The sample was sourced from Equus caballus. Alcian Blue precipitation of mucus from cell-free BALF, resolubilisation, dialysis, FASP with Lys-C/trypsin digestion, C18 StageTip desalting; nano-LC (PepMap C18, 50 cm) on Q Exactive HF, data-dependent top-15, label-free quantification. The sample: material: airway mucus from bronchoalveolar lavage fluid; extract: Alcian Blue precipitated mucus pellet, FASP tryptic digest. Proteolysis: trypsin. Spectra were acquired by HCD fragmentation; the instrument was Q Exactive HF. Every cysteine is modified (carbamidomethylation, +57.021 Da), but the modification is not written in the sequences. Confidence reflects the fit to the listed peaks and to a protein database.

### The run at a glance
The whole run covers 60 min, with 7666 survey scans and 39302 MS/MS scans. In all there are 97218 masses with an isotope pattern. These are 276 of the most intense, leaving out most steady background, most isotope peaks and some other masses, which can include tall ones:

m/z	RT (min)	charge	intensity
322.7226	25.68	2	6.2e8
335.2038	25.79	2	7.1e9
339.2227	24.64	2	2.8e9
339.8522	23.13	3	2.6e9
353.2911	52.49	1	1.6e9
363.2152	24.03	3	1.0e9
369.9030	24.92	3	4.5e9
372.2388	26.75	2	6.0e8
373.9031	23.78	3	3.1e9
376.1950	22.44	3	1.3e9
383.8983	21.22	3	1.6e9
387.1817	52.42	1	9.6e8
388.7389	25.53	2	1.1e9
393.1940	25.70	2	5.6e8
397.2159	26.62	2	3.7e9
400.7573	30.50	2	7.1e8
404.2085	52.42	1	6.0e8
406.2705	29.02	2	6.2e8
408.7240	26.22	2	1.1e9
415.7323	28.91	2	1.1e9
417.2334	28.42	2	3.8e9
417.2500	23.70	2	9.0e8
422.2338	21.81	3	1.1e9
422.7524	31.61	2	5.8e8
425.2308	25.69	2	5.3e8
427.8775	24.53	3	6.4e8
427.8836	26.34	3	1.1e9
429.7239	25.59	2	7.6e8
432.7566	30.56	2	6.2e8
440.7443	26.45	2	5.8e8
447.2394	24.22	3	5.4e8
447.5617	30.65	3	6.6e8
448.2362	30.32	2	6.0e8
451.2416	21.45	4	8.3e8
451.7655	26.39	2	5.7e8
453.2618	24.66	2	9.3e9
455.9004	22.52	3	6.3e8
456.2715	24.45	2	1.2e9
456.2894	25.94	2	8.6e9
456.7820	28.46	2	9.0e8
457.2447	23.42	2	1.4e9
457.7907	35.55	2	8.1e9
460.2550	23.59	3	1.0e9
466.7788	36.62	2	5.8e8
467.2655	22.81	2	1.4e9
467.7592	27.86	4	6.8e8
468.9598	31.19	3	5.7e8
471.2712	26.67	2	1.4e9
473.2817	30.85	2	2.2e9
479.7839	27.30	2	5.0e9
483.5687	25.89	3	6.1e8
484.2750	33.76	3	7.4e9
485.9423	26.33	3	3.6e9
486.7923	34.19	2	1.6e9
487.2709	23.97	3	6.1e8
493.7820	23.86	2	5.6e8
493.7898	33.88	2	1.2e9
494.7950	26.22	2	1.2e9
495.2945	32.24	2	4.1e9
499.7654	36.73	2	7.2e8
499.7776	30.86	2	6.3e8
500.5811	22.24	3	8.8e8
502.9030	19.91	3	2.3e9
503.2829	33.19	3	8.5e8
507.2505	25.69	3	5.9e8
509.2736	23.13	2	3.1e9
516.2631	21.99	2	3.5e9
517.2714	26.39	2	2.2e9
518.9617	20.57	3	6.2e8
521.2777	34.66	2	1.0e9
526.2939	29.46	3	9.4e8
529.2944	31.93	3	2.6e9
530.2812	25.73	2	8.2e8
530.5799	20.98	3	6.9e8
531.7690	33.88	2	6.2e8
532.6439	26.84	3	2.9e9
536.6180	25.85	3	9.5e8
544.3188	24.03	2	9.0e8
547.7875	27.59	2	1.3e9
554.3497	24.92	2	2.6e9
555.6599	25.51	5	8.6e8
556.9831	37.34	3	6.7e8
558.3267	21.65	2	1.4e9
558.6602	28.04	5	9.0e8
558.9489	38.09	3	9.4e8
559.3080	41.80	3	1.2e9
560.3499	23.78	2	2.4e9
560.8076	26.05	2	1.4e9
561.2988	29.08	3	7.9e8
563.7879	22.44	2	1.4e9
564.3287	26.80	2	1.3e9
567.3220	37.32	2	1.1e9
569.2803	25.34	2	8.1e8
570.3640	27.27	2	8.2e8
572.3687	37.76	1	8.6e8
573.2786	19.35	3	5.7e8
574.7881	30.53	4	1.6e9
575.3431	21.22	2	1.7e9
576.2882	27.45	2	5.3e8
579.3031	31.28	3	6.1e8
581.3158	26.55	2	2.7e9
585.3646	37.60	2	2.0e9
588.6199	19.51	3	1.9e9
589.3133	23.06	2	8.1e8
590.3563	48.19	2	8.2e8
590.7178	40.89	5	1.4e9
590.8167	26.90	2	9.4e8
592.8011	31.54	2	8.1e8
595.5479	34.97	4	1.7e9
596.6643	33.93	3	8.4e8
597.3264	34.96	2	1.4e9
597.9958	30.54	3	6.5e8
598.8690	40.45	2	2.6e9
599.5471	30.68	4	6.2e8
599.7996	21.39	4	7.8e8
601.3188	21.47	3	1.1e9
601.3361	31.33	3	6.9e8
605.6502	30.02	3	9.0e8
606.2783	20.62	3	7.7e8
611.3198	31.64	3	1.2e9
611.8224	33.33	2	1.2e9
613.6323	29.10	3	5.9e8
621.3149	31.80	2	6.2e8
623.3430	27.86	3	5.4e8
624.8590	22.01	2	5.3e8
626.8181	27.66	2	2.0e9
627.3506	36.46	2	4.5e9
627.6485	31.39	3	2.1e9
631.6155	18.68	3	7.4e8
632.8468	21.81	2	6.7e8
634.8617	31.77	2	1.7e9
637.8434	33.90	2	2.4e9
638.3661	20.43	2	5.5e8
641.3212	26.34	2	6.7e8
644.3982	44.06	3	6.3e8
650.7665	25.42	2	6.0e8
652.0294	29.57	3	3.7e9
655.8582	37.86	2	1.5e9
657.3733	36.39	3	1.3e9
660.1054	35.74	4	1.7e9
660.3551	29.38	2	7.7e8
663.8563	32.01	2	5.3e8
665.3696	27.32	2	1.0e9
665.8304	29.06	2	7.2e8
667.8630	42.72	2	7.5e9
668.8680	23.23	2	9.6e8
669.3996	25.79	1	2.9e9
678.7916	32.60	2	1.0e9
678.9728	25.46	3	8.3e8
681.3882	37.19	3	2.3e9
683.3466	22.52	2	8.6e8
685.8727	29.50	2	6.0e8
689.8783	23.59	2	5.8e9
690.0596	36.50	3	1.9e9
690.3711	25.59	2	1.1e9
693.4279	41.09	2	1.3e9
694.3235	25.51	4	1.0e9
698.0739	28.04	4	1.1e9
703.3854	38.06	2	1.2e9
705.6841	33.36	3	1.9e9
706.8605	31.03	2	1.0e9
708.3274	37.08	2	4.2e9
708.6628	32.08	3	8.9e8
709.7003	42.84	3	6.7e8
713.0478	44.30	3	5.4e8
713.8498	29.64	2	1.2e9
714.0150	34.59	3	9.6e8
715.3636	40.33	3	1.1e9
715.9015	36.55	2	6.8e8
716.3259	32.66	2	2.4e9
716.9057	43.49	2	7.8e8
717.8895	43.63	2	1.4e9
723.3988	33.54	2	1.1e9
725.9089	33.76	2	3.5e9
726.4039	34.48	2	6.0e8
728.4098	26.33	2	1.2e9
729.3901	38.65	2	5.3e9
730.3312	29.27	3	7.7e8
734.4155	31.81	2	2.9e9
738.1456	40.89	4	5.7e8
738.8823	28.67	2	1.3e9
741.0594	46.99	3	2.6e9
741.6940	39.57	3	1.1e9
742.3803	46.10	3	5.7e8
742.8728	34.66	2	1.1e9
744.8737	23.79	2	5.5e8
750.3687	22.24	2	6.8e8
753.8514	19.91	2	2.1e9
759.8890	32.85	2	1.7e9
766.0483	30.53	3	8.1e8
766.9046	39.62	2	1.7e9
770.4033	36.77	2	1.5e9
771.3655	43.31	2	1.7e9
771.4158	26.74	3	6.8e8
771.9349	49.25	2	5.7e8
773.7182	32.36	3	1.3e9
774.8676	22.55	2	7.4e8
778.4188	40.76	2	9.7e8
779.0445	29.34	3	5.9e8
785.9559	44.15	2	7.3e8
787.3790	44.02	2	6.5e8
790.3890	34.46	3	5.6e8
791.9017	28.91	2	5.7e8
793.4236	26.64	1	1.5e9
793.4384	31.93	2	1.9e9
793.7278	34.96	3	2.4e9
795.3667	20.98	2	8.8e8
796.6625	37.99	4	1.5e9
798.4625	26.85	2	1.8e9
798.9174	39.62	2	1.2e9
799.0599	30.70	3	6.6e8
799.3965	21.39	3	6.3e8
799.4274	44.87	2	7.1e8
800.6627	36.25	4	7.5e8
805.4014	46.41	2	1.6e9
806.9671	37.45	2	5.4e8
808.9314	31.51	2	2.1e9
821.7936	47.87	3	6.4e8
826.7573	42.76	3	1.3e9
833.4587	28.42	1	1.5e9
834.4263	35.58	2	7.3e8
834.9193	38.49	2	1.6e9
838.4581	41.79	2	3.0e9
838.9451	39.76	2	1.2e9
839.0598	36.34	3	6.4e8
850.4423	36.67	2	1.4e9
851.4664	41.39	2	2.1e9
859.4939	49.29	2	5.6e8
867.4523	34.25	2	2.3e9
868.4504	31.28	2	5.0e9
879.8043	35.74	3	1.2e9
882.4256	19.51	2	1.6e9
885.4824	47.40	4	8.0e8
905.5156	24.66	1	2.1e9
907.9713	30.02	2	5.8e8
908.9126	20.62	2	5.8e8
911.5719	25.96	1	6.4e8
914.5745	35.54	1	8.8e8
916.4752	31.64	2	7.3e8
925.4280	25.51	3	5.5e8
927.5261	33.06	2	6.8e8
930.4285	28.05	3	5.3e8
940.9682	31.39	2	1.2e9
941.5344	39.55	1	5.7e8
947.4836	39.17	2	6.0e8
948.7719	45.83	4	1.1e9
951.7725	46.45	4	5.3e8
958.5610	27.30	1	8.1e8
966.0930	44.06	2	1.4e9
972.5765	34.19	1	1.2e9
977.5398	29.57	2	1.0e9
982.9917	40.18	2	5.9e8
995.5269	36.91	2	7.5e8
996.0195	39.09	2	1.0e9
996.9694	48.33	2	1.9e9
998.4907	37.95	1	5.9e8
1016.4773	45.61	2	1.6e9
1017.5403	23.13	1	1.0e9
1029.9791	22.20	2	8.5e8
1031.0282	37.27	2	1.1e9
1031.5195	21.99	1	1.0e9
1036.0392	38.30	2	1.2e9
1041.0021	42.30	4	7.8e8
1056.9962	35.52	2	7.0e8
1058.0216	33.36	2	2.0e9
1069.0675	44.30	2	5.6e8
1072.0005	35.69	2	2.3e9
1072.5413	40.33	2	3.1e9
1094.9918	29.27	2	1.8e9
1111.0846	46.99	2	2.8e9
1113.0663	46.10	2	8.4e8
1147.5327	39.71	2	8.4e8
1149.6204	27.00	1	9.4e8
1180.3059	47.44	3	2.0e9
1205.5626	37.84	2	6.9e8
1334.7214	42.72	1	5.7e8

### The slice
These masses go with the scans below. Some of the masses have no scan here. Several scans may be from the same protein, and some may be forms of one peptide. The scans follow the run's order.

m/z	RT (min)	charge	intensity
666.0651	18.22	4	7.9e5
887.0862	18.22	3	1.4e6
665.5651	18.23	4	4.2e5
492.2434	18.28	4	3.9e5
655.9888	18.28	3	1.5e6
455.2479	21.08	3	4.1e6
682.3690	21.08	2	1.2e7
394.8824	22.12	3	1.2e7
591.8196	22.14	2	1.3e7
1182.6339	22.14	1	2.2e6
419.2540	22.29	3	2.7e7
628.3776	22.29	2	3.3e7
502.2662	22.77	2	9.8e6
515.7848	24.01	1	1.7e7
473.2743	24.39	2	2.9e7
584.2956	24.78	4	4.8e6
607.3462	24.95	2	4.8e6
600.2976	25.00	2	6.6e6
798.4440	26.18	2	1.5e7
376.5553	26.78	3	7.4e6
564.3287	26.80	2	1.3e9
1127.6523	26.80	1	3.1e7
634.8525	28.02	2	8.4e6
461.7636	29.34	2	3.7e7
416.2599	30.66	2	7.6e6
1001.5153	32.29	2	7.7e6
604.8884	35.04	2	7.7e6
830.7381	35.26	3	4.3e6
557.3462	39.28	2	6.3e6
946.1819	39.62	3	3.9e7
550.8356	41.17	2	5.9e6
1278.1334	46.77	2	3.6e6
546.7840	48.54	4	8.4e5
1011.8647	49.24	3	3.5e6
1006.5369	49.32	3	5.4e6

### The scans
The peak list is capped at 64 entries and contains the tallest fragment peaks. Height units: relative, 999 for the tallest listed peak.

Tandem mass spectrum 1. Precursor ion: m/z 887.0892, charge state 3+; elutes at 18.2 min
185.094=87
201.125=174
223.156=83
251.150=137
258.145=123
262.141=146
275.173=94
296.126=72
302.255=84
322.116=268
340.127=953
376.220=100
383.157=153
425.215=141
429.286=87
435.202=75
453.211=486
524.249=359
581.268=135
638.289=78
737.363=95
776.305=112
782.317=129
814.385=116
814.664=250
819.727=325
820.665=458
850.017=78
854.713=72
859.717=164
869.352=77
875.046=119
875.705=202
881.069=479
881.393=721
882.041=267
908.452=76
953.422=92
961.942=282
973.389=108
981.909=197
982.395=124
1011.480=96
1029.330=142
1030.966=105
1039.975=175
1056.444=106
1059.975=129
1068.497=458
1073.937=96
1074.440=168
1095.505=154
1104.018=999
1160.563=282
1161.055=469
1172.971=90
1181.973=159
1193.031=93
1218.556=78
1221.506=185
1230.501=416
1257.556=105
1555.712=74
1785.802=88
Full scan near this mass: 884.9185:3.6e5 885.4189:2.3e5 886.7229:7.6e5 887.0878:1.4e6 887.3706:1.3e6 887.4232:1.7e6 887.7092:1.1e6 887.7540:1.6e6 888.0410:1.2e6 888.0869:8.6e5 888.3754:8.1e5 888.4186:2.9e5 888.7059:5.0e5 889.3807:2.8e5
Identified fragments: {"275.173": "y2 +QK", "908.452": "y8", "1555.712": "y13", "1785.802": "y15 +TE", "961.942": "y16 2+ +H", "1011.480": "y17 2+ +V", "1039.975": "y18 2+ +G", "1068.497": "y19 2+ +G", "1104.018": "y20 2+ +A", "1160.563": "y21 2+ +L", "819.727": "y22 3+ +H", "340.127": "b3 +SDH", "453.211": "b4 +L", "524.249": "b5 +A", "581.268": "b6 +G", "638.289": "b7 +G", "737.363": "b8 +V", "1193.031": "b22 2+", "258.145": "y2-NH3", "953.422": "y16-NH3 2+", "1030.966": "y18-H2O 2+", "1059.975": "y19-NH3 2+", "1095.505": "y20-NH3 2+", "322.116": "b3-H2O", "435.202": "b4-H2O", "425.215": "a4", "881.069": "parent-H2O 3+", "881.393": "parent-NH3 3+", "185.094": "int(PS)", "223.156": "int(HL-CO)", "251.150": "int(HL)", "1161.055": "y21 2+ isotope"}
ID: SDHLAGGVHTETCTERPSTFSNQK (0.90)

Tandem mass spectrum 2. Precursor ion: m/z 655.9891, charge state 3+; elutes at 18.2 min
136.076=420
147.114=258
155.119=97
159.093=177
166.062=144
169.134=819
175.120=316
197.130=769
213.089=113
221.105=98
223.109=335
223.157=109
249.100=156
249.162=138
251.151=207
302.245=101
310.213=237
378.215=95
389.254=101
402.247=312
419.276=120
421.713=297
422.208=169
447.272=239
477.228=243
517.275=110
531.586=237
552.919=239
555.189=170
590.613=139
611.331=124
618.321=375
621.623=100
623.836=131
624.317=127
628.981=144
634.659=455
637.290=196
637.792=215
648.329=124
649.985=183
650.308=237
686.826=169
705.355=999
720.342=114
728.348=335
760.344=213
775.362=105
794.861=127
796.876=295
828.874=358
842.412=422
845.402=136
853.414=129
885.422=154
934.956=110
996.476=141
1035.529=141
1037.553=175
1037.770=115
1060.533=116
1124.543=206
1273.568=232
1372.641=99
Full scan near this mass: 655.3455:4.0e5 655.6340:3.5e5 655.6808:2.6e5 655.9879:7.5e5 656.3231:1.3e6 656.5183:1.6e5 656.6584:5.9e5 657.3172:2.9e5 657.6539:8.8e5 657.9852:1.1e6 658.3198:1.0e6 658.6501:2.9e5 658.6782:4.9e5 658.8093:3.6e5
Identified fragments: {"175.120": "y1 +R", "402.247": "y3 +LN", "517.275": "y4 +D", "618.321": "y5 +T", "705.355": "y6 +S", "842.412": "y7 +H", "421.713": "y7 2+", "1273.568": "y11", "637.290": "y11 2+", "1372.641": "y12 +V", "686.826": "y12 2+", "760.344": "y13 2+ +M(ox)", "828.874": "y14 2+ +H", "552.919": "y14 3+", "885.422": "y15 2+ +L", "590.613": "y15 3+", "934.956": "y16 2+ +V", "197.130": "b2 +PV", "310.213": "b3 +L", "447.272": "b4 +H", "996.476": "b9", "1124.543": "b10 +Q", "477.228": "y8-NH3 2+", "728.348": "y13-CH4SO 2+", "796.876": "y14-CH4SO 2+", "853.414": "y15-CH4SO 2+", "169.134": "a2", "419.276": "a4", "634.659": "parent-CH4SO 3+", "649.985": "parent-H2O 3+", "650.308": "parent-NH3 3+", "223.157": "int(LH-CO)", "251.151": "int(LH)", "637.792": "y11 2+ isotope"}
ID: PVLHM(ox)VSSEQHSTDLNR (0.99)

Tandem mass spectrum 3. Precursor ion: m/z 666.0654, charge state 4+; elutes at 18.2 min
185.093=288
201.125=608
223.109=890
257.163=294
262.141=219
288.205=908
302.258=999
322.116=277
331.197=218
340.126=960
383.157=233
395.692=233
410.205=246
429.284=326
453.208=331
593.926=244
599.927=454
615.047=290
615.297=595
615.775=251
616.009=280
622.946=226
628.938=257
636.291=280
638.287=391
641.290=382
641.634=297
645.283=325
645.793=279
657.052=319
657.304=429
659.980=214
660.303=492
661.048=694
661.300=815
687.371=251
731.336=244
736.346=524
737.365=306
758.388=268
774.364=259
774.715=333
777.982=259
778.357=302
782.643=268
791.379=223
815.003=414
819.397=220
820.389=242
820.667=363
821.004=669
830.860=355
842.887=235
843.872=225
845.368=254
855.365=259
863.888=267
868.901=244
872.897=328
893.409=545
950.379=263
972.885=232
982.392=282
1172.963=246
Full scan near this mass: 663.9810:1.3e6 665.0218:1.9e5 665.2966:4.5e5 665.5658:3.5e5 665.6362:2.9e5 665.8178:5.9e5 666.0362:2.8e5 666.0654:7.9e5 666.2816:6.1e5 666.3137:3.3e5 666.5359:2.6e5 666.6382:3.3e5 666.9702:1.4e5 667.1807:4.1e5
Identified fragments: {"778.357": "y13 2+", "842.887": "y14 2+ +E", "893.409": "y15 2+ +T", "641.634": "y16 3+ +H", "736.346": "y20 3+", "615.047": "y22 4+ +HL", "340.126": "b3 +SDH", "453.208": "b4 +L", "638.287": "b7 +AGG", "737.365": "b8 +V", "257.163": "y2-H2O", "322.116": "b3-H2O", "661.048": "parent-H2O 4+", "661.300": "parent-NH3 4+", "615.297": "y22 4+ isotope"}
ID: SDHLAGGVHTETCTERPSTFSNQK isolated at M+2 (0.90)

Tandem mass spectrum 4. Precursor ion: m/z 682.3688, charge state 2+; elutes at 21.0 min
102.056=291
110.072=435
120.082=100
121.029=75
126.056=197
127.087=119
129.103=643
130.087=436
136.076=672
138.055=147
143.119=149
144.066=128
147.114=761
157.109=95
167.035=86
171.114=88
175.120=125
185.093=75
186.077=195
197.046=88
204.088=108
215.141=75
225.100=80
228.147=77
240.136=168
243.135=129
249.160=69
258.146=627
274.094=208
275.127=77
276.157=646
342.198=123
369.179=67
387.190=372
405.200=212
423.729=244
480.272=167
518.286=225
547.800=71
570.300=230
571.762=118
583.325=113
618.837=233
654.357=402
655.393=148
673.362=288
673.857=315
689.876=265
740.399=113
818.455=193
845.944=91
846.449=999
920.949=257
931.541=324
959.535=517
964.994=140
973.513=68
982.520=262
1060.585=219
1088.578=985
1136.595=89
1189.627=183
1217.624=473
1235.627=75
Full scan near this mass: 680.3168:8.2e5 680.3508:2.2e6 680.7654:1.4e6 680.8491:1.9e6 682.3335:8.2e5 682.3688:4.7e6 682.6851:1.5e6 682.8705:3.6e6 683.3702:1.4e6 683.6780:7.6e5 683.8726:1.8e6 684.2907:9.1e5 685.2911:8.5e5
Identified fragments: {"147.114": "y1 +K", "276.157": "y2 +E", "405.200": "y3 +E", "518.286": "y4 +L", "1136.595": "y10", "228.147": "b2 +RA", "570.300": "b6", "342.198": "b7 2+ +L", "846.449": "b8 +Y", "423.729": "b8 2+", "959.535": "b9 +L", "480.272": "b9 2+", "1088.578": "b10 +E", "1217.624": "b11 +E", "129.103": "y1-H2O", "130.087": "y1-NH3", "258.146": "y2-H2O", "387.190": "y3-H2O", "1189.627": "y11-H2O", "818.455": "a8", "931.541": "a9", "1060.585": "a10", "673.362": "parent-H2O 2+", "673.857": "parent-NH3 2+", "185.093": "int(PS)", "215.141": "int(LE-CO)", "243.135": "int(LE)", "102.056": "E immonium", "136.076": "Y immonium"}
ID: RAPSSALYLEEK (0.99)

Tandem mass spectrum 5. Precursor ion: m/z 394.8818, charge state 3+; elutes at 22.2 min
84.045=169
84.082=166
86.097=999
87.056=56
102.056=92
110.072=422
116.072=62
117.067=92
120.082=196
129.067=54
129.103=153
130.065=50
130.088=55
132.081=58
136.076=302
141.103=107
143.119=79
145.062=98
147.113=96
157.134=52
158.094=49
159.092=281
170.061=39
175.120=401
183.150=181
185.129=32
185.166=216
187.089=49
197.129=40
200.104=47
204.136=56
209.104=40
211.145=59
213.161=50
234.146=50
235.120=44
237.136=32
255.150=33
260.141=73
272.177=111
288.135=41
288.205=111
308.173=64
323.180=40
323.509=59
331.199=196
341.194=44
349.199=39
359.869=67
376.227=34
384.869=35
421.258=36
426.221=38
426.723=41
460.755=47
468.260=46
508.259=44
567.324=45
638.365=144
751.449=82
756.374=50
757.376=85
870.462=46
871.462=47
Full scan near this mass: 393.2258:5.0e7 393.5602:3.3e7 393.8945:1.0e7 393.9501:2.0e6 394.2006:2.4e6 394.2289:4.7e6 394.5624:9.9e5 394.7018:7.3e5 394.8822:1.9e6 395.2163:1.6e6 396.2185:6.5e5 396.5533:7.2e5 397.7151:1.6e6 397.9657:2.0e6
Identified fragments: {"147.113": "y1 +K", "234.146": "y2 +S", "331.199": "y3 +P", "468.260": "y4 +H", "567.324": "y5 +V", "638.365": "y6 +A", "751.449": "y7 +L", "376.227": "y7 2+", "145.062": "b2 +SG", "426.723": "b8 2+", "129.103": "y1-H2O", "130.088": "y1-NH3", "460.755": "y8-NH3 2+", "117.067": "a2", "157.134": "int(LA-CO)", "185.129": "int(LA)", "235.120": "int(HP)", "237.136": "int(VH)", "260.141": "int(TW-CO)", "288.135": "int(TW)", "308.173": "int(AVH)", "421.258": "int(LAVH)", "84.082": "K-NH3 immonium", "86.097": "L/I immonium", "110.072": "H immonium", "159.092": "W immonium"}
ID: SGTWLAVHPSK (0.99)

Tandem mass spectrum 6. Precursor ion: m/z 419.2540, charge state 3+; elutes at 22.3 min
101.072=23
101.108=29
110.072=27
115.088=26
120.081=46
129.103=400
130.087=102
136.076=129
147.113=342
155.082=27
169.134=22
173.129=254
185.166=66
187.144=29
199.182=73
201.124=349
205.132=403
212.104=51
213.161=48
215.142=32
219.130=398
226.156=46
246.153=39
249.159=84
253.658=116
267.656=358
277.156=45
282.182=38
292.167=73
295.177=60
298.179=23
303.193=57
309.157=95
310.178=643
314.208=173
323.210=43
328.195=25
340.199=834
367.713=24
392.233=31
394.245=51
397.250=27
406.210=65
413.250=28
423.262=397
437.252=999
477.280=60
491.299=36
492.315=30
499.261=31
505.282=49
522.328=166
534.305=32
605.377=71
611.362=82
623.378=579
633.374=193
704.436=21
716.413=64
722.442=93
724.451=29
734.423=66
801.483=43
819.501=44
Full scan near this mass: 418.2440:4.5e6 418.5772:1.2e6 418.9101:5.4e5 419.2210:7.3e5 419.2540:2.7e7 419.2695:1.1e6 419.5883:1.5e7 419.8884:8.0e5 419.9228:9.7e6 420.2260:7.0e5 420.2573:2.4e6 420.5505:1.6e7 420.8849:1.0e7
Identified fragments: {"147.113": "y1 +K", "310.178": "y2 +Y", "423.262": "y3 +I", "522.328": "y4 +V", "623.378": "y5 +T", "722.442": "y6 +V", "819.501": "y7 +P", "226.156": "b2 +KP", "340.199": "b4 +GG", "437.252": "b5 +P", "219.130": "b5 2+", "534.305": "b6 +P", "267.656": "b6 2+", "633.374": "b7 +V", "734.423": "b8 +T", "367.713": "b8 2+", "129.103": "y1-H2O", "130.087": "y1-NH3", "292.167": "y2-H2O", "704.436": "y6-H2O", "801.483": "y7-H2O", "716.413": "b8-H2O", "101.108": "a1", "605.377": "a7", "413.250": "parent-H2O 3+", "155.082": "int(PG)", "173.129": "int(VT-CO)", "185.166": "int(VI-CO)", "201.124": "int(VT)", "212.104": "int(PGG)", "213.161": "int(VI)", "249.159": "int(IY-CO)", "277.156": "int(IY)", "298.179": "int(PVT)", "309.157": "int(PGGP)", "314.208": "int(TVI)", "406.210": "int(PGGPP)", "505.282": "int(PGGPPV)", "136.076": "Y immonium"}
ID: KPGGPPVTVIYK (0.99)

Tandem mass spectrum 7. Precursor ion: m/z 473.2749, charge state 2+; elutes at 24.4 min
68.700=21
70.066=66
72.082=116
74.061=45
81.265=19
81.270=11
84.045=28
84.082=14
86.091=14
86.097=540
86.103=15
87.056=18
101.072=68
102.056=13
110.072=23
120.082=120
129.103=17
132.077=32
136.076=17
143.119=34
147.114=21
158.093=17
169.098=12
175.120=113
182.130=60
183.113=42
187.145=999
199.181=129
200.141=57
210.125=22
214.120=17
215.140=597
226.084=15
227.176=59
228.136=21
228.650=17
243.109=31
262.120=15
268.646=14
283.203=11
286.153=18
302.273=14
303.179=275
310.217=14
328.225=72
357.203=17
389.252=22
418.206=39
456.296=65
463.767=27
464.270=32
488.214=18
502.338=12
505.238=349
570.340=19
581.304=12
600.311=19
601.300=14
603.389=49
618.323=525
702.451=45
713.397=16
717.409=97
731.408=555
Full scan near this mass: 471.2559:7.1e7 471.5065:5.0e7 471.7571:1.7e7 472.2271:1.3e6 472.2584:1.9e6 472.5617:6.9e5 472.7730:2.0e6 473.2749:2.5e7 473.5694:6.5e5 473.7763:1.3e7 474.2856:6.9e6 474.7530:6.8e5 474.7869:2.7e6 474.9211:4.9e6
Identified fragments: none made
ID: unassigned

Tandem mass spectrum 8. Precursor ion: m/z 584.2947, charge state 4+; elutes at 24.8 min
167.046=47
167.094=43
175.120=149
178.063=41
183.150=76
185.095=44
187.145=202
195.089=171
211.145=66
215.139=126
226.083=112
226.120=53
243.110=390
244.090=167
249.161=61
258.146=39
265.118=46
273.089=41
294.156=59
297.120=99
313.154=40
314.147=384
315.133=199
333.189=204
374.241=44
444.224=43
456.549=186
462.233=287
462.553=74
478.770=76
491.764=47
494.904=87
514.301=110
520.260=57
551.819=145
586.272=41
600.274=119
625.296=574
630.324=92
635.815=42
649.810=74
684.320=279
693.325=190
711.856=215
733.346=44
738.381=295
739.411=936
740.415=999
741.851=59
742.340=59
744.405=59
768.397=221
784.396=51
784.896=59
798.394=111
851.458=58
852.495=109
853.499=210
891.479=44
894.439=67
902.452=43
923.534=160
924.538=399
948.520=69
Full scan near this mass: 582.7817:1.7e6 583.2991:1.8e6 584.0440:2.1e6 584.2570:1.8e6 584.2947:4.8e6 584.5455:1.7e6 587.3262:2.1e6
Identified fragments: {"175.120": "y1 +R", "333.189": "y3 +TG", "462.233": "y4 +E", "625.296": "y5 +Y", "313.154": "y5 2+", "738.381": "y6 +L", "851.458": "y7 +L", "948.520": "y8 +P", "195.089": "b2 +GH", "294.156": "b3 +V", "902.452": "b9", "520.260": "b10 2+ +H", "600.274": "b11 2+ +C", "649.810": "b12 2+ +V", "693.325": "b13 2+ +S", "462.553": "b13 3+", "741.851": "b14 2+ +P", "494.904": "b14 3+", "798.394": "b15 2+ +L", "444.224": "y4-H2O", "684.320": "b13-H2O 2+", "167.094": "a2", "258.146": "int(SLG)"}
ID: GHVDSLGHVHCVSPLLYETGR isolated at M+1 (0.99)

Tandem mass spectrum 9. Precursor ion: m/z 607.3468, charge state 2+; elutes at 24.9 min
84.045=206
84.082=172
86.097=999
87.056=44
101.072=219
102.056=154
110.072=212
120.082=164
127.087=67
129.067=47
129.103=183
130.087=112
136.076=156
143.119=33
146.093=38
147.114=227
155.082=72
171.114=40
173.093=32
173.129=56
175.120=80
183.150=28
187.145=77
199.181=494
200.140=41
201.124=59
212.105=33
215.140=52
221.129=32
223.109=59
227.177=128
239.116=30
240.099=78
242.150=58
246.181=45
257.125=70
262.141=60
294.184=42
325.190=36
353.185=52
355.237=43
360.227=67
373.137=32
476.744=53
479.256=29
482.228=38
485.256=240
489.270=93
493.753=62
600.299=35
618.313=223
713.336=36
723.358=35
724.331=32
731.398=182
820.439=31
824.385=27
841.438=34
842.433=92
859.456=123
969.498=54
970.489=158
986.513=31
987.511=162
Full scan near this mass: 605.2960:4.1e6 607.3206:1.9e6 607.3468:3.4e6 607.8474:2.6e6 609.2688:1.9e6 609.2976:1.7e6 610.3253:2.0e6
Identified fragments: {"147.114": "y1 +K", "246.181": "y2 +V", "360.227": "y3 +N", "489.270": "y4 +E", "618.313": "y5 +E", "731.398": "y6 +I", "859.456": "y7 +Q", "987.511": "y8 +Q", "227.177": "b2 +LI", "355.237": "b3 +Q", "129.103": "y1-H2O", "130.087": "y1-NH3", "600.299": "y5-H2O", "841.438": "y7-H2O", "842.433": "y7-NH3", "969.498": "y8-H2O", "970.489": "y8-NH3", "485.256": "y8-H2O 2+", "199.181": "a2", "242.150": "int(IQ)", "257.125": "int(QQ)", "373.137": "int(EEN)", "84.045": "E-H2O immonium", "84.082": "K-NH3 immonium", "86.097": "L/I immonium", "87.056": "N immonium", "101.072": "Q immonium", "102.056": "E immonium"}
ID: LIQQIEENVK (0.99)

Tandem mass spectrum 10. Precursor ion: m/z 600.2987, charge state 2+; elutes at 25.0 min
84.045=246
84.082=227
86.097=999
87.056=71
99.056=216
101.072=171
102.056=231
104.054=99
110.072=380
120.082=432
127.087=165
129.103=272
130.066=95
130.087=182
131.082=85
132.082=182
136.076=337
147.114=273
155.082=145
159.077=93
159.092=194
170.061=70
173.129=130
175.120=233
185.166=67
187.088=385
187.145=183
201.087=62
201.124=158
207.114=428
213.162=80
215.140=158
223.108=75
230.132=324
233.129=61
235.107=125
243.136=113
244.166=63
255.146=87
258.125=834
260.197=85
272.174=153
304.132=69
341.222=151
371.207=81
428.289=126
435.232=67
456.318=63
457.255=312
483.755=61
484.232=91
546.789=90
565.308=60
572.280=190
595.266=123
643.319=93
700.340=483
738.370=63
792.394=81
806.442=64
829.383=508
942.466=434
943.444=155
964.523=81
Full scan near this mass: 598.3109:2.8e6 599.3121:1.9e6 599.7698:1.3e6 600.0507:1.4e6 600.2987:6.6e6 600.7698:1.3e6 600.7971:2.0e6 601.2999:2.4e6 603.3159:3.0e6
Identified fragments: {"175.120": "y1 +R", "272.174": "y2 +P", "457.255": "y4 +GQ", "572.280": "y5 +N(deam)", "643.319": "y6 +A", "700.340": "y7 +G", "829.383": "y8 +E", "942.466": "y9 +L", "258.125": "b2 +AW", "371.207": "b3 +L", "255.146": "y2-NH3", "230.132": "a2", "84.045": "E-H2O immonium", "86.097": "L/I immonium", "101.072": "Q immonium", "102.056": "E immonium", "159.092": "W immonium"}
ID: AWLEGAN(deam)GQPR (0.98)

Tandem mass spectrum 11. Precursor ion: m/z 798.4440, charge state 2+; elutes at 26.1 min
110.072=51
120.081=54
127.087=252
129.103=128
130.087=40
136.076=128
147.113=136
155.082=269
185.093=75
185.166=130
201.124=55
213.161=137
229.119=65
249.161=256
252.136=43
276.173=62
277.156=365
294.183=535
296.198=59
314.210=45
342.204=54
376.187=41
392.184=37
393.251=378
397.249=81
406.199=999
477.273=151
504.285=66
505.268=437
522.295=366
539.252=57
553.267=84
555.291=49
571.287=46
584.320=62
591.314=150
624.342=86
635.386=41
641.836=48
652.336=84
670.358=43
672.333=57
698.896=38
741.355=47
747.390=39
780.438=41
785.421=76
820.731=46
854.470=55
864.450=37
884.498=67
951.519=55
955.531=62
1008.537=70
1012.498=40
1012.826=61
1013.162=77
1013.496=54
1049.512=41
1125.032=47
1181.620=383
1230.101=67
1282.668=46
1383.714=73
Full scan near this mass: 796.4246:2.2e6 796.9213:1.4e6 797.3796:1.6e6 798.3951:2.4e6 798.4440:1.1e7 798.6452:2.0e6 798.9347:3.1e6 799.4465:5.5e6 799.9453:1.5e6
Identified fragments: {"147.113": "y1 +K", "571.287": "y5", "672.333": "y6 +T", "785.421": "y7 +L", "884.498": "y8 +V", "955.531": "y9 +A", "1181.620": "y11 +PE", "591.314": "y11 2+", "1282.668": "y12 +T", "641.836": "y12 2+", "1383.714": "y13 +T", "213.161": "b2 +VL", "314.210": "b3 +T", "129.103": "y1-H2O", "130.087": "y1-NH3", "296.198": "b3-H2O", "397.249": "b4-H2O", "185.166": "a2", "110.072": "H immonium"}
ID: VLTTPEAVLTGHTEK (0.99)

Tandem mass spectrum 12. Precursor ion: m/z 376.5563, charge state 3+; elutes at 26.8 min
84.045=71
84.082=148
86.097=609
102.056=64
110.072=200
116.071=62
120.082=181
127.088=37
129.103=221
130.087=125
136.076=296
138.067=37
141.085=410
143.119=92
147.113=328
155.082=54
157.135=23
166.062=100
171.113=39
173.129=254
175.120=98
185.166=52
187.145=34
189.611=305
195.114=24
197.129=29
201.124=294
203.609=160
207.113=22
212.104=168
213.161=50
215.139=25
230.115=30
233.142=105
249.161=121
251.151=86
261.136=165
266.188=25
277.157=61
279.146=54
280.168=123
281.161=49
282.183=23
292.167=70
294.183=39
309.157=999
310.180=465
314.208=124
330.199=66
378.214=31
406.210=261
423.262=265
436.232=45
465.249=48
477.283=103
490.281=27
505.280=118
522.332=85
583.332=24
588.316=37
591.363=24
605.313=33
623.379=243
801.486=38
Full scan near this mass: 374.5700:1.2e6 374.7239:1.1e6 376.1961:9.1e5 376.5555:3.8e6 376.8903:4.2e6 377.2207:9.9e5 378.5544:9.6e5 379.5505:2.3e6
Compared with scan 6, this peptide measures about 128.09 Da lighter. The peaks in common include that scan's y1, y2, y3, y4 and y5. Moved by the same mass: scan 6's b4 to 212.104 (b3 here), b5 to 309.157 (b4 here), b6 to 406.210 (b5 here), b7 to 505.280 (b6 here).
Identified fragments: {"147.113": "y1 +K", "310.180": "y2 +Y", "423.262": "y3 +I", "522.332": "y4 +V", "623.379": "y5 +T", "155.082": "b2 +PG", "212.104": "b3 +G", "309.157": "b4 +P", "406.210": "b5 +P", "505.280": "b6 +V", "129.103": "y1-H2O", "130.087": "y1-NH3", "292.167": "y2-H2O", "801.486": "y7-H2O", "588.316": "b7-H2O", "127.088": "a2", "281.161": "a4", "378.214": "a5", "477.283": "a6", "173.129": "int(VT-CO)", "185.166": "int(VI-CO)", "195.114": "int(PP)", "197.129": "int(PV)", "201.124": "int(VT)", "213.161": "int(VI)", "249.161": "int(IY-CO)", "277.157": "int(IY)", "294.183": "int(PPV)", "314.208": "int(TVI)", "84.082": "K-NH3 immonium", "86.097": "L/I immonium", "136.076": "Y immonium"}
ID: PGGPPVTVIYK (0.99)

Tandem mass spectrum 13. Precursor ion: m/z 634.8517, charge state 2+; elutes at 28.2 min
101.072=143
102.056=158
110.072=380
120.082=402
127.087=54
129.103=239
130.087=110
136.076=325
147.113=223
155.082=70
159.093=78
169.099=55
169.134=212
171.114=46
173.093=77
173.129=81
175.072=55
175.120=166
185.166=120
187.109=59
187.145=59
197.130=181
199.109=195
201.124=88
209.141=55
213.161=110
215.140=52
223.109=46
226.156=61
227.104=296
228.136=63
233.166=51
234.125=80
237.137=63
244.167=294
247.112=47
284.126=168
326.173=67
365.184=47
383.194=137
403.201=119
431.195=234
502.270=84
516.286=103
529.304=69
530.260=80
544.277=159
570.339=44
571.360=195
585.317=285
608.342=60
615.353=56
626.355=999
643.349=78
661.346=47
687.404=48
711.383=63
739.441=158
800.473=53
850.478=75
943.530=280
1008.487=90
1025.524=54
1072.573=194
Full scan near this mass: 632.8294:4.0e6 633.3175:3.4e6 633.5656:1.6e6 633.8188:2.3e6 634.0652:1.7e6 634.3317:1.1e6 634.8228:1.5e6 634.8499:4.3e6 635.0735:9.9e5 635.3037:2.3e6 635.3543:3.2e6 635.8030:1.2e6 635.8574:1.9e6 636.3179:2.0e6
Identified fragments: {"147.113": "y1 +K", "244.167": "y2 +P", "529.304": "y5 +PST", "626.355": "y6 +P", "739.441": "y7 +I", "943.530": "y9 +GF", "1072.573": "y10 +E", "585.317": "y11 2+ +P", "197.130": "b2 +VP", "326.173": "b3 +E", "383.194": "b4 +G", "530.260": "b5 +F", "643.349": "b6 +I", "129.103": "y1-H2O", "130.087": "y1-NH3", "226.156": "y2-H2O", "608.342": "y6-H2O", "365.184": "b4-H2O", "169.134": "a2", "502.270": "a5", "615.353": "a6", "171.114": "int(TP-CO)", "199.109": "int(TP)", "227.104": "int(PE)", "284.126": "int(PEG)", "431.195": "int(PEGF)", "544.277": "int(PEGFI)", "102.056": "E immonium", "120.082": "F immonium"}
ID: VPEGFIPPSTPK (0.99)

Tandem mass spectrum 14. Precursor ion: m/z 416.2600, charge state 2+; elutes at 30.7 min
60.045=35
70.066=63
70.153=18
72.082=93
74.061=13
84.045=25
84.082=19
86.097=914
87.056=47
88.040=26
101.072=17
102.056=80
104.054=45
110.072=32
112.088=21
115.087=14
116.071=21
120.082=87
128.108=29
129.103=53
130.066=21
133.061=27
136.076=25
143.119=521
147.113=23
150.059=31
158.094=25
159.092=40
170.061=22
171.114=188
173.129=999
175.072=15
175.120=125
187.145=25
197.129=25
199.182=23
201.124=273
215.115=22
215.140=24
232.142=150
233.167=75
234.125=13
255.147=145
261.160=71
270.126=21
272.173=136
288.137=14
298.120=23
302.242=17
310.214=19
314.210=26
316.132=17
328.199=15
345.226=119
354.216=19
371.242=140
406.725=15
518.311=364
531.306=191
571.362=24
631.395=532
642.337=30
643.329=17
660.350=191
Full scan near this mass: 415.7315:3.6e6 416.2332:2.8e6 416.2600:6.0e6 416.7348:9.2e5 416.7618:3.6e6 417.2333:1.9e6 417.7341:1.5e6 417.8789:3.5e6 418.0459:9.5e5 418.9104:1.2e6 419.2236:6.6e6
Identified fragments: {"175.120": "y1 +R", "272.173": "y2 +P", "371.242": "y3 +V", "518.311": "y4 +F", "631.395": "y5 +L", "201.124": "b2 +SI", "314.210": "b3 +L", "158.094": "y1-NH3", "255.147": "y2-NH3", "354.216": "y3-NH3", "60.045": "a1", "173.129": "a2", "197.129": "int(VP)", "233.167": "int(LF-CO)", "261.160": "int(LF)", "70.066": "P immonium", "72.082": "V immonium", "86.097": "L/I immonium", "112.088": "R-NH3 immonium", "120.082": "F immonium"}
ID: SILFVPR (0.95)

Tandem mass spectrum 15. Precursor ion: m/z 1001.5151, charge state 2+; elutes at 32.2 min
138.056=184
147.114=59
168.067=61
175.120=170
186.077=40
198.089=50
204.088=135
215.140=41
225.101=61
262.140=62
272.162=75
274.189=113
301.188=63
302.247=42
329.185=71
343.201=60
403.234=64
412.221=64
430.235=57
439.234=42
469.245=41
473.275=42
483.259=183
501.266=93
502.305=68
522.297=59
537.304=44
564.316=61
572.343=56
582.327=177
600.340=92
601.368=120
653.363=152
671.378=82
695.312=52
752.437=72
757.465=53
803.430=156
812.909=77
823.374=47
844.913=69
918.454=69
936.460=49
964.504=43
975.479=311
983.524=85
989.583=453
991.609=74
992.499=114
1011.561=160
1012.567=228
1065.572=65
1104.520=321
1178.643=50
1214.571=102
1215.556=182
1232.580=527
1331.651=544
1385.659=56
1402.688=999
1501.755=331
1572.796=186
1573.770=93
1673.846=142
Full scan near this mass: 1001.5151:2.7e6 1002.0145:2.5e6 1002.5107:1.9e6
Identified fragments: {"175.120": "y1 +R", "274.189": "y2 +V", "403.234": "y3 +E", "502.305": "y4 +V", "601.368": "y5 +V", "803.430": "y7 +SD", "918.454": "y8 +D", "975.479": "y9 +G", "1104.520": "y10 +E", "1232.580": "y11 +Q", "1331.651": "y12 +V", "1402.688": "y13 +A", "1501.755": "y14 +V", "1572.796": "y15 +A", "1673.846": "y16 +T", "329.185": "b4", "430.235": "b5 +T", "501.266": "b6 +A", "600.340": "b7 +V", "671.378": "b8 +A", "1214.571": "y11-H2O", "1215.556": "y11-NH3", "1385.659": "y13-NH3", "198.089": "b3-H2O", "412.221": "b5-H2O", "483.259": "b6-H2O", "582.327": "b7-H2O", "653.363": "b8-H2O", "752.437": "b9-H2O", "301.188": "a4", "473.275": "a6", "572.343": "a7", "992.499": "parent-H2O 2+", "215.140": "int(LT)", "272.162": "int(TGL)", "343.201": "int(GLTA)"}
ID: GTGLTAVAVQEGDSDVVEVR (0.99)

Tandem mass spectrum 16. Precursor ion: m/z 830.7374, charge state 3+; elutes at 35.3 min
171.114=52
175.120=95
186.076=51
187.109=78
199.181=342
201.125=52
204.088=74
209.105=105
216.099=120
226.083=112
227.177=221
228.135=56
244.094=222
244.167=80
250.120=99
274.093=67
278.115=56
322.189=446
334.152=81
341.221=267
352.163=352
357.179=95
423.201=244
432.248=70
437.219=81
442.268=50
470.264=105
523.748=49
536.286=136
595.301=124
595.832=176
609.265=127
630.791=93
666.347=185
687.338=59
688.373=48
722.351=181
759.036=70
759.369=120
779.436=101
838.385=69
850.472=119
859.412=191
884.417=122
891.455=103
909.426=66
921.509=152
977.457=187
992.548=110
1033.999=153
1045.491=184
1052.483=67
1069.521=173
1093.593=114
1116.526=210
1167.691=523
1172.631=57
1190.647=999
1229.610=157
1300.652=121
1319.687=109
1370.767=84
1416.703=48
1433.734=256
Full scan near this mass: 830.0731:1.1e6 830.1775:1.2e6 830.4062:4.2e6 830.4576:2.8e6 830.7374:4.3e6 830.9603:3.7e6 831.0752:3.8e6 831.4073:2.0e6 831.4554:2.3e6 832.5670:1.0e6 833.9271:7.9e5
Identified fragments: {"175.120": "y1 +R", "322.189": "y2 +F", "437.219": "y3 +D", "609.265": "y5 +GD", "859.412": "y7 +HL", "1045.491": "y8 +W", "1116.526": "y9 +A", "1229.610": "y10 +L", "1300.652": "y11 +A", "977.457": "y16 2+", "1033.999": "y17 2+ +L", "1069.521": "y18 2+ +A", "759.036": "y19 3+ +H", "352.163": "b3 +DVH", "423.201": "b4 +A", "536.286": "b5 +L", "1052.483": "b9", "630.791": "b11 2+ +HA", "687.338": "b12 2+ +L", "884.417": "b15 2+ +AWH", "334.152": "b3-H2O", "187.109": "a2", "759.369": "y19 3+ isotope"}
ID: DVHALWSNEHALAWHLGDDFR isolated at M+1 (0.99)

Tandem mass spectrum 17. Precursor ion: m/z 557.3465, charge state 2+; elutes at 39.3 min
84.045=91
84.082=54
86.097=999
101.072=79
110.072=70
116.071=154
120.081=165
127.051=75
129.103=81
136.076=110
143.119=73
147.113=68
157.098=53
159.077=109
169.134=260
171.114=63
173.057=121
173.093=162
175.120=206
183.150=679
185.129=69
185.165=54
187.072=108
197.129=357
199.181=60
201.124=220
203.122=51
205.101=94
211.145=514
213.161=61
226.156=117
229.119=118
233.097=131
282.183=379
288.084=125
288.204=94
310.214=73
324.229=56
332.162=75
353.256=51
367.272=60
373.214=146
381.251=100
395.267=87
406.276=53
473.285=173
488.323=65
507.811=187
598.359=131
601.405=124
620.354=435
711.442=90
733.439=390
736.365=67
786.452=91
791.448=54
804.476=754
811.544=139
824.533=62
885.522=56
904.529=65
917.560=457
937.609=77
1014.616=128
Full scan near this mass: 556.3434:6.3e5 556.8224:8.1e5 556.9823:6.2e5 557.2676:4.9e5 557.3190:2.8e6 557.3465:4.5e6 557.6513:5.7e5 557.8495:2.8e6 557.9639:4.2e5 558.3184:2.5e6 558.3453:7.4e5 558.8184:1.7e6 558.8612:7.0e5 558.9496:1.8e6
Identified fragments: {"175.120": "y1 +R", "473.285": "y4 +ALN", "620.354": "y5 +F", "733.439": "y6 +L", "804.476": "y7 +A", "917.560": "y8 +L", "1014.616": "y9 +P", "507.811": "y9 2+", "197.129": "b2 +VP", "310.214": "b3 +L", "381.251": "b4 +A", "169.134": "a2", "353.256": "a4", "183.150": "int(PL-CO)", "185.129": "int(LA)", "211.145": "int(PL)", "282.183": "int(PLA)", "395.267": "int(PLAL)", "86.097": "L/I immonium", "120.081": "F immonium"}
ID: VPLALFALNR (0.99)

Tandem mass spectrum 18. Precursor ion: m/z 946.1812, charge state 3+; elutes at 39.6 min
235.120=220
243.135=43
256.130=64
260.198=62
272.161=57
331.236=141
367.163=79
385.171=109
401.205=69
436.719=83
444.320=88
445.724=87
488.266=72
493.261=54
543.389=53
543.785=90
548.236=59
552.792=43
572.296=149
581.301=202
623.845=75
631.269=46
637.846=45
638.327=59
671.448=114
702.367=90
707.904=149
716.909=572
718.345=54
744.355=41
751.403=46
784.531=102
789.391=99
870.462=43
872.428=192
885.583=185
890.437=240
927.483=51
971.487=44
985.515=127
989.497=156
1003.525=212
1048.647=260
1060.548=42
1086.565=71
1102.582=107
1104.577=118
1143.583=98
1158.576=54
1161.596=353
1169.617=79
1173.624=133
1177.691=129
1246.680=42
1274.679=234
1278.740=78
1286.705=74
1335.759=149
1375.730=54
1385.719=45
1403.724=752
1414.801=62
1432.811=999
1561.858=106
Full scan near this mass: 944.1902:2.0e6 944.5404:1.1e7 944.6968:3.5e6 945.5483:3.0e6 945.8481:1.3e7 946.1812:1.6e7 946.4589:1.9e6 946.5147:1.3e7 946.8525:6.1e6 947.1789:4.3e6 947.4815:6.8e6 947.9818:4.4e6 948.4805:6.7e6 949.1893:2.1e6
Identified fragments: {"260.198": "y2 +IK", "331.236": "y3 +A", "444.320": "y4 +I", "543.389": "y5 +V", "671.448": "y6 +Q", "784.531": "y7 +I", "885.583": "y8 +T", "1048.647": "y9 +Y", "1177.691": "y10 +E", "1278.740": "y11 +T", "1335.759": "y12 +G", "1432.811": "y13 +P", "716.909": "y13 2+", "1561.858": "y14 +E", "235.120": "b2 +PH", "488.266": "b5 +PGV", "789.391": "b8 +TEA", "890.437": "b9 +T", "445.724": "b9 2+", "1003.525": "b10 +I", "1104.577": "b11 +T", "552.792": "b11 2+", "1161.596": "b12 +G", "581.301": "b12 2+", "1274.679": "b13 +L", "637.846": "b13 2+", "1403.724": "b14 +E", "702.367": "b14 2+", "1414.801": "y13-H2O", "707.904": "y13-H2O 2+", "872.428": "b9-H2O", "436.719": "b9-H2O 2+", "985.515": "b10-H2O", "493.261": "b10-H2O 2+", "1086.565": "b11-H2O", "543.785": "b11-H2O 2+", "1143.583": "b12-H2O", "572.296": "b12-H2O 2+", "1385.719": "b14-H2O", "1246.680": "a13", "1375.730": "a14", "243.135": "int(LE)", "256.130": "int(PGT)", "272.161": "int(ITG)", "385.171": "int(EPGT)", "401.205": "int(VTEA)", "548.236": "int(PGTEY)"}
ID: PHPGVTEATITGLEPGTEYTIQVIAIK isolated at M+1 (0.90)

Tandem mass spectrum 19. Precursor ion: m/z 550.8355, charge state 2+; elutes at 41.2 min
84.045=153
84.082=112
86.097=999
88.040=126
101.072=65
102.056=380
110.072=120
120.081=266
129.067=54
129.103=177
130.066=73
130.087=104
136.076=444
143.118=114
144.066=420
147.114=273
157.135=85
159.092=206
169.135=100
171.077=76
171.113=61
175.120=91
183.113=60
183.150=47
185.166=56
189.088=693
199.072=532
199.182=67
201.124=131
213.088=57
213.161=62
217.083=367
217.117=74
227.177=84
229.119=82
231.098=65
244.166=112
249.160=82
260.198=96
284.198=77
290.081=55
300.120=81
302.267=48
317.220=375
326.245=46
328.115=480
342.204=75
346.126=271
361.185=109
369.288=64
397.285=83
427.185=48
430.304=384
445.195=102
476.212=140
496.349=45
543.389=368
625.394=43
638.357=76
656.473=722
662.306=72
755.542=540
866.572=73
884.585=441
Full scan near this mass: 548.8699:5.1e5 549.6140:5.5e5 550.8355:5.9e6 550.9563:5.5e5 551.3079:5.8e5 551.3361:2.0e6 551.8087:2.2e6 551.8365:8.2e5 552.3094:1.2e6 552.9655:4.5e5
Identified fragments: {"147.114": "y1 +K", "260.198": "y2 +L", "317.220": "y3 +G", "430.304": "y4 +L", "543.389": "y5 +L", "656.473": "y6 +L", "755.542": "y7 +V", "884.585": "y8 +E", "217.083": "b2 +DT", "346.126": "b3 +E", "445.195": "b4 +V", "129.103": "y1-H2O", "130.087": "y1-NH3", "866.572": "y8-H2O", "199.072": "b2-H2O", "328.115": "b3-H2O", "427.185": "b4-H2O", "88.040": "a1", "189.088": "a2", "143.118": "int(LG-CO)", "171.113": "int(LG)", "185.166": "int(VL-CO)", "199.182": "int(LL-CO)", "201.124": "int(EV-CO)", "213.088": "int(TE-H2O)", "213.161": "int(VL)", "227.177": "int(LL)", "229.119": "int(EV)", "231.098": "int(TE)", "284.198": "int(LLG)", "326.245": "int(VLL)", "342.204": "int(EVL)", "397.285": "int(LLLG)", "84.045": "E-H2O immonium", "84.082": "K-NH3 immonium", "86.097": "L/I immonium", "102.056": "E immonium"}
ID: DTEVLLLGLK (0.99)

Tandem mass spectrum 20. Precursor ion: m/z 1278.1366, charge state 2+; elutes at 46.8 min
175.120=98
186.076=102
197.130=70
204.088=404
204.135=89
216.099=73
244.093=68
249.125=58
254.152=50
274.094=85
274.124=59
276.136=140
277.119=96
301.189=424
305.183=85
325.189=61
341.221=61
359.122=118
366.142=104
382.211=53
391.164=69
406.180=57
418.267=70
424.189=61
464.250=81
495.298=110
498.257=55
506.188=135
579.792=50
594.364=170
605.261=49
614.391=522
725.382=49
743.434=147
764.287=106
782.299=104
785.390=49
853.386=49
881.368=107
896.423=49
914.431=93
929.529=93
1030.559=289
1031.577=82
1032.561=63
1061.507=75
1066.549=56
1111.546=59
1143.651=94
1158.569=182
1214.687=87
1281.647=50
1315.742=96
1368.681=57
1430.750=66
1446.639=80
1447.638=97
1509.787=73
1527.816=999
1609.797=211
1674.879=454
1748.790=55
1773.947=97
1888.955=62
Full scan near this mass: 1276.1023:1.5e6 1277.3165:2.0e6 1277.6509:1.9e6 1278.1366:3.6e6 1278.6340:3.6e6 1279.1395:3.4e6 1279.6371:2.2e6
Identified fragments: {"305.183": "y3 +SAK", "418.267": "y4 +L", "614.391": "y6 +PV", "743.434": "y7 +E", "1030.559": "y9 +TW", "1143.651": "y10 +I", "1214.687": "y11 +A", "1315.742": "y12 +T", "1430.750": "y13 +D", "1527.816": "y14 +P", "1674.879": "y15 +F", "1773.947": "y16 +V", "1888.955": "y17 +D", "1066.549": "y19 2+ +QD", "277.119": "b2 +EF", "424.189": "b3 +F", "782.299": "b6 +QDD", "881.368": "b7 +V", "1509.787": "y14-H2O", "406.180": "b3-H2O", "764.287": "b6-H2O", "249.125": "a2", "197.130": "int(PV)", "216.099": "int(QD-CO)", "244.093": "int(QD)", "276.136": "int(FQ)", "359.122": "int(QDD)", "391.164": "int(FQD)", "498.257": "int(PDTAI)", "506.188": "int(FQDD)"}
ID: EFFQDDVFPDTAITWEPVLSAK (0.90)

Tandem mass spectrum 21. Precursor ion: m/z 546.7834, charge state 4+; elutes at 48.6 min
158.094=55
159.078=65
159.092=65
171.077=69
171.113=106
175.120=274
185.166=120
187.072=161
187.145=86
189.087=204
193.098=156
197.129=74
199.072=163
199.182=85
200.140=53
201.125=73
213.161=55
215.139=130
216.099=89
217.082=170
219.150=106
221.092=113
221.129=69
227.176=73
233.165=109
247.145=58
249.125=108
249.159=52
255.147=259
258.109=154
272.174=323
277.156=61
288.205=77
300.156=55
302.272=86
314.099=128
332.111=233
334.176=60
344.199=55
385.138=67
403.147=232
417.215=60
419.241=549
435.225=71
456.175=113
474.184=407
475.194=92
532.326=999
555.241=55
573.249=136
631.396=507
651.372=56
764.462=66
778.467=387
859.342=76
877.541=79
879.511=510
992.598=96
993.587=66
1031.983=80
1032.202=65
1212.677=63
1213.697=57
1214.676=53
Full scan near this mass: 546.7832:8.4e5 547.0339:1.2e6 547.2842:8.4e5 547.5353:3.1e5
Identified fragments: {"175.120": "y1 +R", "272.174": "y2 +P", "419.241": "y3 +F", "532.326": "y4 +L", "631.396": "y5 +V", "778.467": "y6 +F", "879.511": "y7 +T", "992.598": "y8 +I", "1212.677": "y10 +GY", "217.082": "b2 +DT", "332.111": "b3 +D", "403.147": "b4 +A", "474.184": "b5 +A", "573.249": "b6 +V", "859.342": "b9 +GDN", "158.094": "y1-NH3", "255.147": "y2-NH3", "199.072": "b2-H2O", "314.099": "b3-H2O", "385.138": "b4-H2O", "456.175": "b5-H2O", "555.241": "b6-H2O", "189.087": "a2", "159.078": "int(DA-CO)", "171.113": "int(AV)", "185.166": "int(VL-CO)", "187.072": "int(DA)", "187.145": "int(IT-CO)", "193.098": "int(GY-CO)", "197.129": "int(IT-H2O)", "213.161": "int(VL)", "215.139": "int(IT)", "219.150": "int(FV-CO)", "221.092": "int(GY)", "221.129": "int(TF-CO)", "247.145": "int(FV)", "249.125": "int(TF)", "249.159": "int(YI-CO)", "258.109": "int(DAA)", "277.156": "int(YI)", "334.176": "int(IGY)", "435.225": "int(GYIT)"}
ID: DTDAAVGDNIGYITFVLFPR (0.99)

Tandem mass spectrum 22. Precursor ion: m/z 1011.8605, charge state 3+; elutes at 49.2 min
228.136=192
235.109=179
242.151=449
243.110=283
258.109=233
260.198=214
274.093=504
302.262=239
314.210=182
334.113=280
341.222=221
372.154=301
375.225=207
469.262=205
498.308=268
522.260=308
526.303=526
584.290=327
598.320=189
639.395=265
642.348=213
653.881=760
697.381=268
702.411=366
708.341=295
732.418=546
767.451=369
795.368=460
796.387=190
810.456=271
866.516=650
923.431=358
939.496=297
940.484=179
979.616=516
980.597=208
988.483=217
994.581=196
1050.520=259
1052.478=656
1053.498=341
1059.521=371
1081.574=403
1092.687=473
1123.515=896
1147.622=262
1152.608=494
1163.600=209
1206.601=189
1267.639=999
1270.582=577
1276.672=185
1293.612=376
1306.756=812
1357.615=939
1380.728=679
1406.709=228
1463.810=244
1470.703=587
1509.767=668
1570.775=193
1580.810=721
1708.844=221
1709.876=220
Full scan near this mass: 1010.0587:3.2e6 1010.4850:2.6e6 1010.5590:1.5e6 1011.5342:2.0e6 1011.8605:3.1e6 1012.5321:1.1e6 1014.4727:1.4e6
Identified fragments: {"260.198": "y2 +LK", "375.225": "y3 +D", "522.260": "y4 +M(ox)", "708.341": "y5 +W", "795.368": "y6 +S", "923.431": "y7 +Q", "1052.478": "y8 +E", "1123.515": "y9 +A", "1270.582": "y10 +F", "1357.615": "y11 +S", "1470.703": "y12 +L", "242.151": "b3 +LAG", "526.303": "b7", "639.395": "b8 +L", "767.451": "b9 +Q", "866.516": "b10 +V", "1092.687": "b12 +LL", "1463.810": "b15 +NQE", "988.483": "y8-CH4SO", "1059.521": "y9-CH4SO", "1293.612": "y11-CH4SO", "1406.709": "y12-CH4SO", "498.308": "a7", "228.136": "int(AGV)", "243.110": "int(GGAG)", "341.222": "int(VLQ)", "372.154": "int(NQE)"}
ID: LAGGAGVLQVLLNQEVLSFAEQSWM(ox)DLK isolated at M+1 (0.75); else LAGGAGVLQVLLN(deam)QEVLSFAEQSWM(ox)DLK (0.10); else LAGGAGVLQVLLNQ(deam)EVLSFAEQSWM(ox)DLK (0.05)

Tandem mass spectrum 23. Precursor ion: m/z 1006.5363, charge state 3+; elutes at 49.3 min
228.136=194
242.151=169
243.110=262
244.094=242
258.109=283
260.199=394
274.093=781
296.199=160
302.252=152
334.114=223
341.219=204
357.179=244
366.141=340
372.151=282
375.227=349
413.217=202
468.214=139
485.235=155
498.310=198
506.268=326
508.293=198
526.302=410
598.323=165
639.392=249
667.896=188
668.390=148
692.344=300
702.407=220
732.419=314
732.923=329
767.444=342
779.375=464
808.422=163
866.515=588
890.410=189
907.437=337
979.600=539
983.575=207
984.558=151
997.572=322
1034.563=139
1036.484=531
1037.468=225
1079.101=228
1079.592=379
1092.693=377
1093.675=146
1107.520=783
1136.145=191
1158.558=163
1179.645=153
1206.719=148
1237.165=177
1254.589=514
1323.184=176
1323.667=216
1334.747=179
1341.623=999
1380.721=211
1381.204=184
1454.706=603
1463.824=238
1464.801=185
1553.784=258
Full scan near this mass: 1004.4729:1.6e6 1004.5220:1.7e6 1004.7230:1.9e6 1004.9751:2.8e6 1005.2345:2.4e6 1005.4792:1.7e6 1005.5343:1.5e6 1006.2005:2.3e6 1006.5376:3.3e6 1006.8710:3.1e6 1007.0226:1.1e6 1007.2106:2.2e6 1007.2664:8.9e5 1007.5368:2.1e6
Identified fragments: {"260.199": "y2 +LK", "375.227": "y3 +D", "506.268": "y4 +M", "692.344": "y5 +W", "779.375": "y6 +S", "907.437": "y7 +Q", "1036.484": "y8 +E", "1107.520": "y9 +A", "1254.589": "y10 +F", "1341.623": "y11 +S", "1454.706": "y12 +L", "1553.784": "y13 +V", "242.151": "b3 +LAG", "526.302": "b7", "639.392": "b8 +L", "767.444": "b9 +Q", "866.515": "b10 +V", "979.600": "b11 +L", "1092.693": "b12 +L", "1206.719": "b13 +N", "1463.824": "b15 +QE", "890.410": "y7-NH3", "1237.165": "y21-H2O 2+", "508.293": "b7-H2O", "498.310": "a7", "228.136": "int(QV)", "243.110": "int(NQ)", "258.109": "int(QE)", "341.219": "int(VLQ)", "357.179": "int(QEV)", "372.151": "int(NQE)", "485.235": "int(LNQE)"}
ID: LAGGAGVLQVLLNQEVLSFAEQSWMDLK isolated at M+1 (0.98)

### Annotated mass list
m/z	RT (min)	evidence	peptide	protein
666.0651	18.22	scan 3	SDHLAGGVHTETCTERPSTFSNQK isolated at M+2	PTPN12
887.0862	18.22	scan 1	SDHLAGGVHTETCTERPSTFSNQK	PTPN12
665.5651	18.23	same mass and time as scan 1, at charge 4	SDHLAGGVHTETCTERPSTFSNQK	PTPN12
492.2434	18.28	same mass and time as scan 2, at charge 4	PVLHM(ox)VSSEQHSTDLNR	PTPN12
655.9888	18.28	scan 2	PVLHM(ox)VSSEQHSTDLNR	PTPN12
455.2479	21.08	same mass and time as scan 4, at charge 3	RAPSSALYLEEK	CORO7
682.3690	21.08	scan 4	RAPSSALYLEEK	CORO7
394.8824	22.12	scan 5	SGTWLAVHPSK	SUSD2
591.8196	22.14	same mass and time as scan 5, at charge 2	SGTWLAVHPSK	SUSD2
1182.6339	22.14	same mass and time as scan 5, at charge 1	SGTWLAVHPSK	SUSD2
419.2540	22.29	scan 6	KPGGPPVTVIYK	Ig-like domain-containing protein (A0A3Q2I2H1)
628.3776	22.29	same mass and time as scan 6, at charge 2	KPGGPPVTVIYK	Ig-like domain-containing protein (A0A3Q2I2H1)
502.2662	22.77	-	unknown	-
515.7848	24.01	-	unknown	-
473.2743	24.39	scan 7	unknown	-
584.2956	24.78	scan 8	GHVDSLGHVHCVSPLLYETGR isolated at M+1	SUSD2
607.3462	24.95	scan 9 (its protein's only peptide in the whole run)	LIQQIEENVK	TCN1 (rests on one peptide)
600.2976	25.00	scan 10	AWLEGAN(deam)GQPR	CORO7
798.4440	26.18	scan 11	VLTTPEAVLTGHTEK	CORO7
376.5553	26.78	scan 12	PGGPPVTVIYK	Ig-like domain-containing protein (A0A3Q2I2H1)
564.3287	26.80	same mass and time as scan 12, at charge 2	PGGPPVTVIYK	Ig-like domain-containing protein (A0A3Q2I2H1)
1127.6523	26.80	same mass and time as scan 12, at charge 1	PGGPPVTVIYK	Ig-like domain-containing protein (A0A3Q2I2H1)
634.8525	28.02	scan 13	VPEGFIPPSTPK	GLB1
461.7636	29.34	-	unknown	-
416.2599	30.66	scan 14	SILFVPR	PEPD
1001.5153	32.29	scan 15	GTGLTAVAVQEGDSDVVEVR	SUSD2
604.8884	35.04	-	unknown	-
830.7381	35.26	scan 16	DVHALWSNEHALAWHLGDDFR isolated at M+1	SUSD2
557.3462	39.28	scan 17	VPLALFALNR	PEPD
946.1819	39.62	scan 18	PHPGVTEATITGLEPGTEYTIQVIAIK isolated at M+1	-
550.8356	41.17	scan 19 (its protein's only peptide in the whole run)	DTEVLLLGLK	Receptor-type tyrosine-protein phosphatase eta (A0A3Q2H905) (rests on one peptide)
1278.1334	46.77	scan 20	EFFQDDVFPDTAITWEPVLSAK	CORO7
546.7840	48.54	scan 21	DTDAAVGDNIGYITFVLFPR	ARPC2
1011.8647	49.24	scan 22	LAGGAGVLQVLLNQEVLSFAEQSWM(ox)DLK isolated at M+1 (uncertain)	SUSD2
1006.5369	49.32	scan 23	LAGGAGVLQVLLNQEVLSFAEQSWMDLK isolated at M+1	SUSD2

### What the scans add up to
- Scans 1, 2 and 3: 2 peptides of protein-tyrosine-phosphatase (PTPN12, F6QA73). These scans cover residues 391-407 and 726-749 of its 782 residues.
- Scans 4, 10, 11 and 20: 4 peptides of Coronin (CORO7, F7ALQ9). These scans cover residues 580-594, 904-936 and 959-970 of its 1008 residues.
- Scans 5, 8, 15, 16, 22 and 23: 5 peptides of Sushi domain containing 2 (SUSD2, F6QE14). These scans cover residues 104-124, 140-150, 293-313 and 531-578 of its 853 residues.
- Scans 6 and 12: 2 peptides of Ig-like domain-containing protein (A0A3Q2I2H1). These scans cover residues 38-49 of its 100 residues.
- Scans 14 and 17: 2 peptides of Xaa-Pro dipeptidase (PEPD, A0A9L0RR29). These scans cover residues 18-27 and 93-99 of its 553 residues.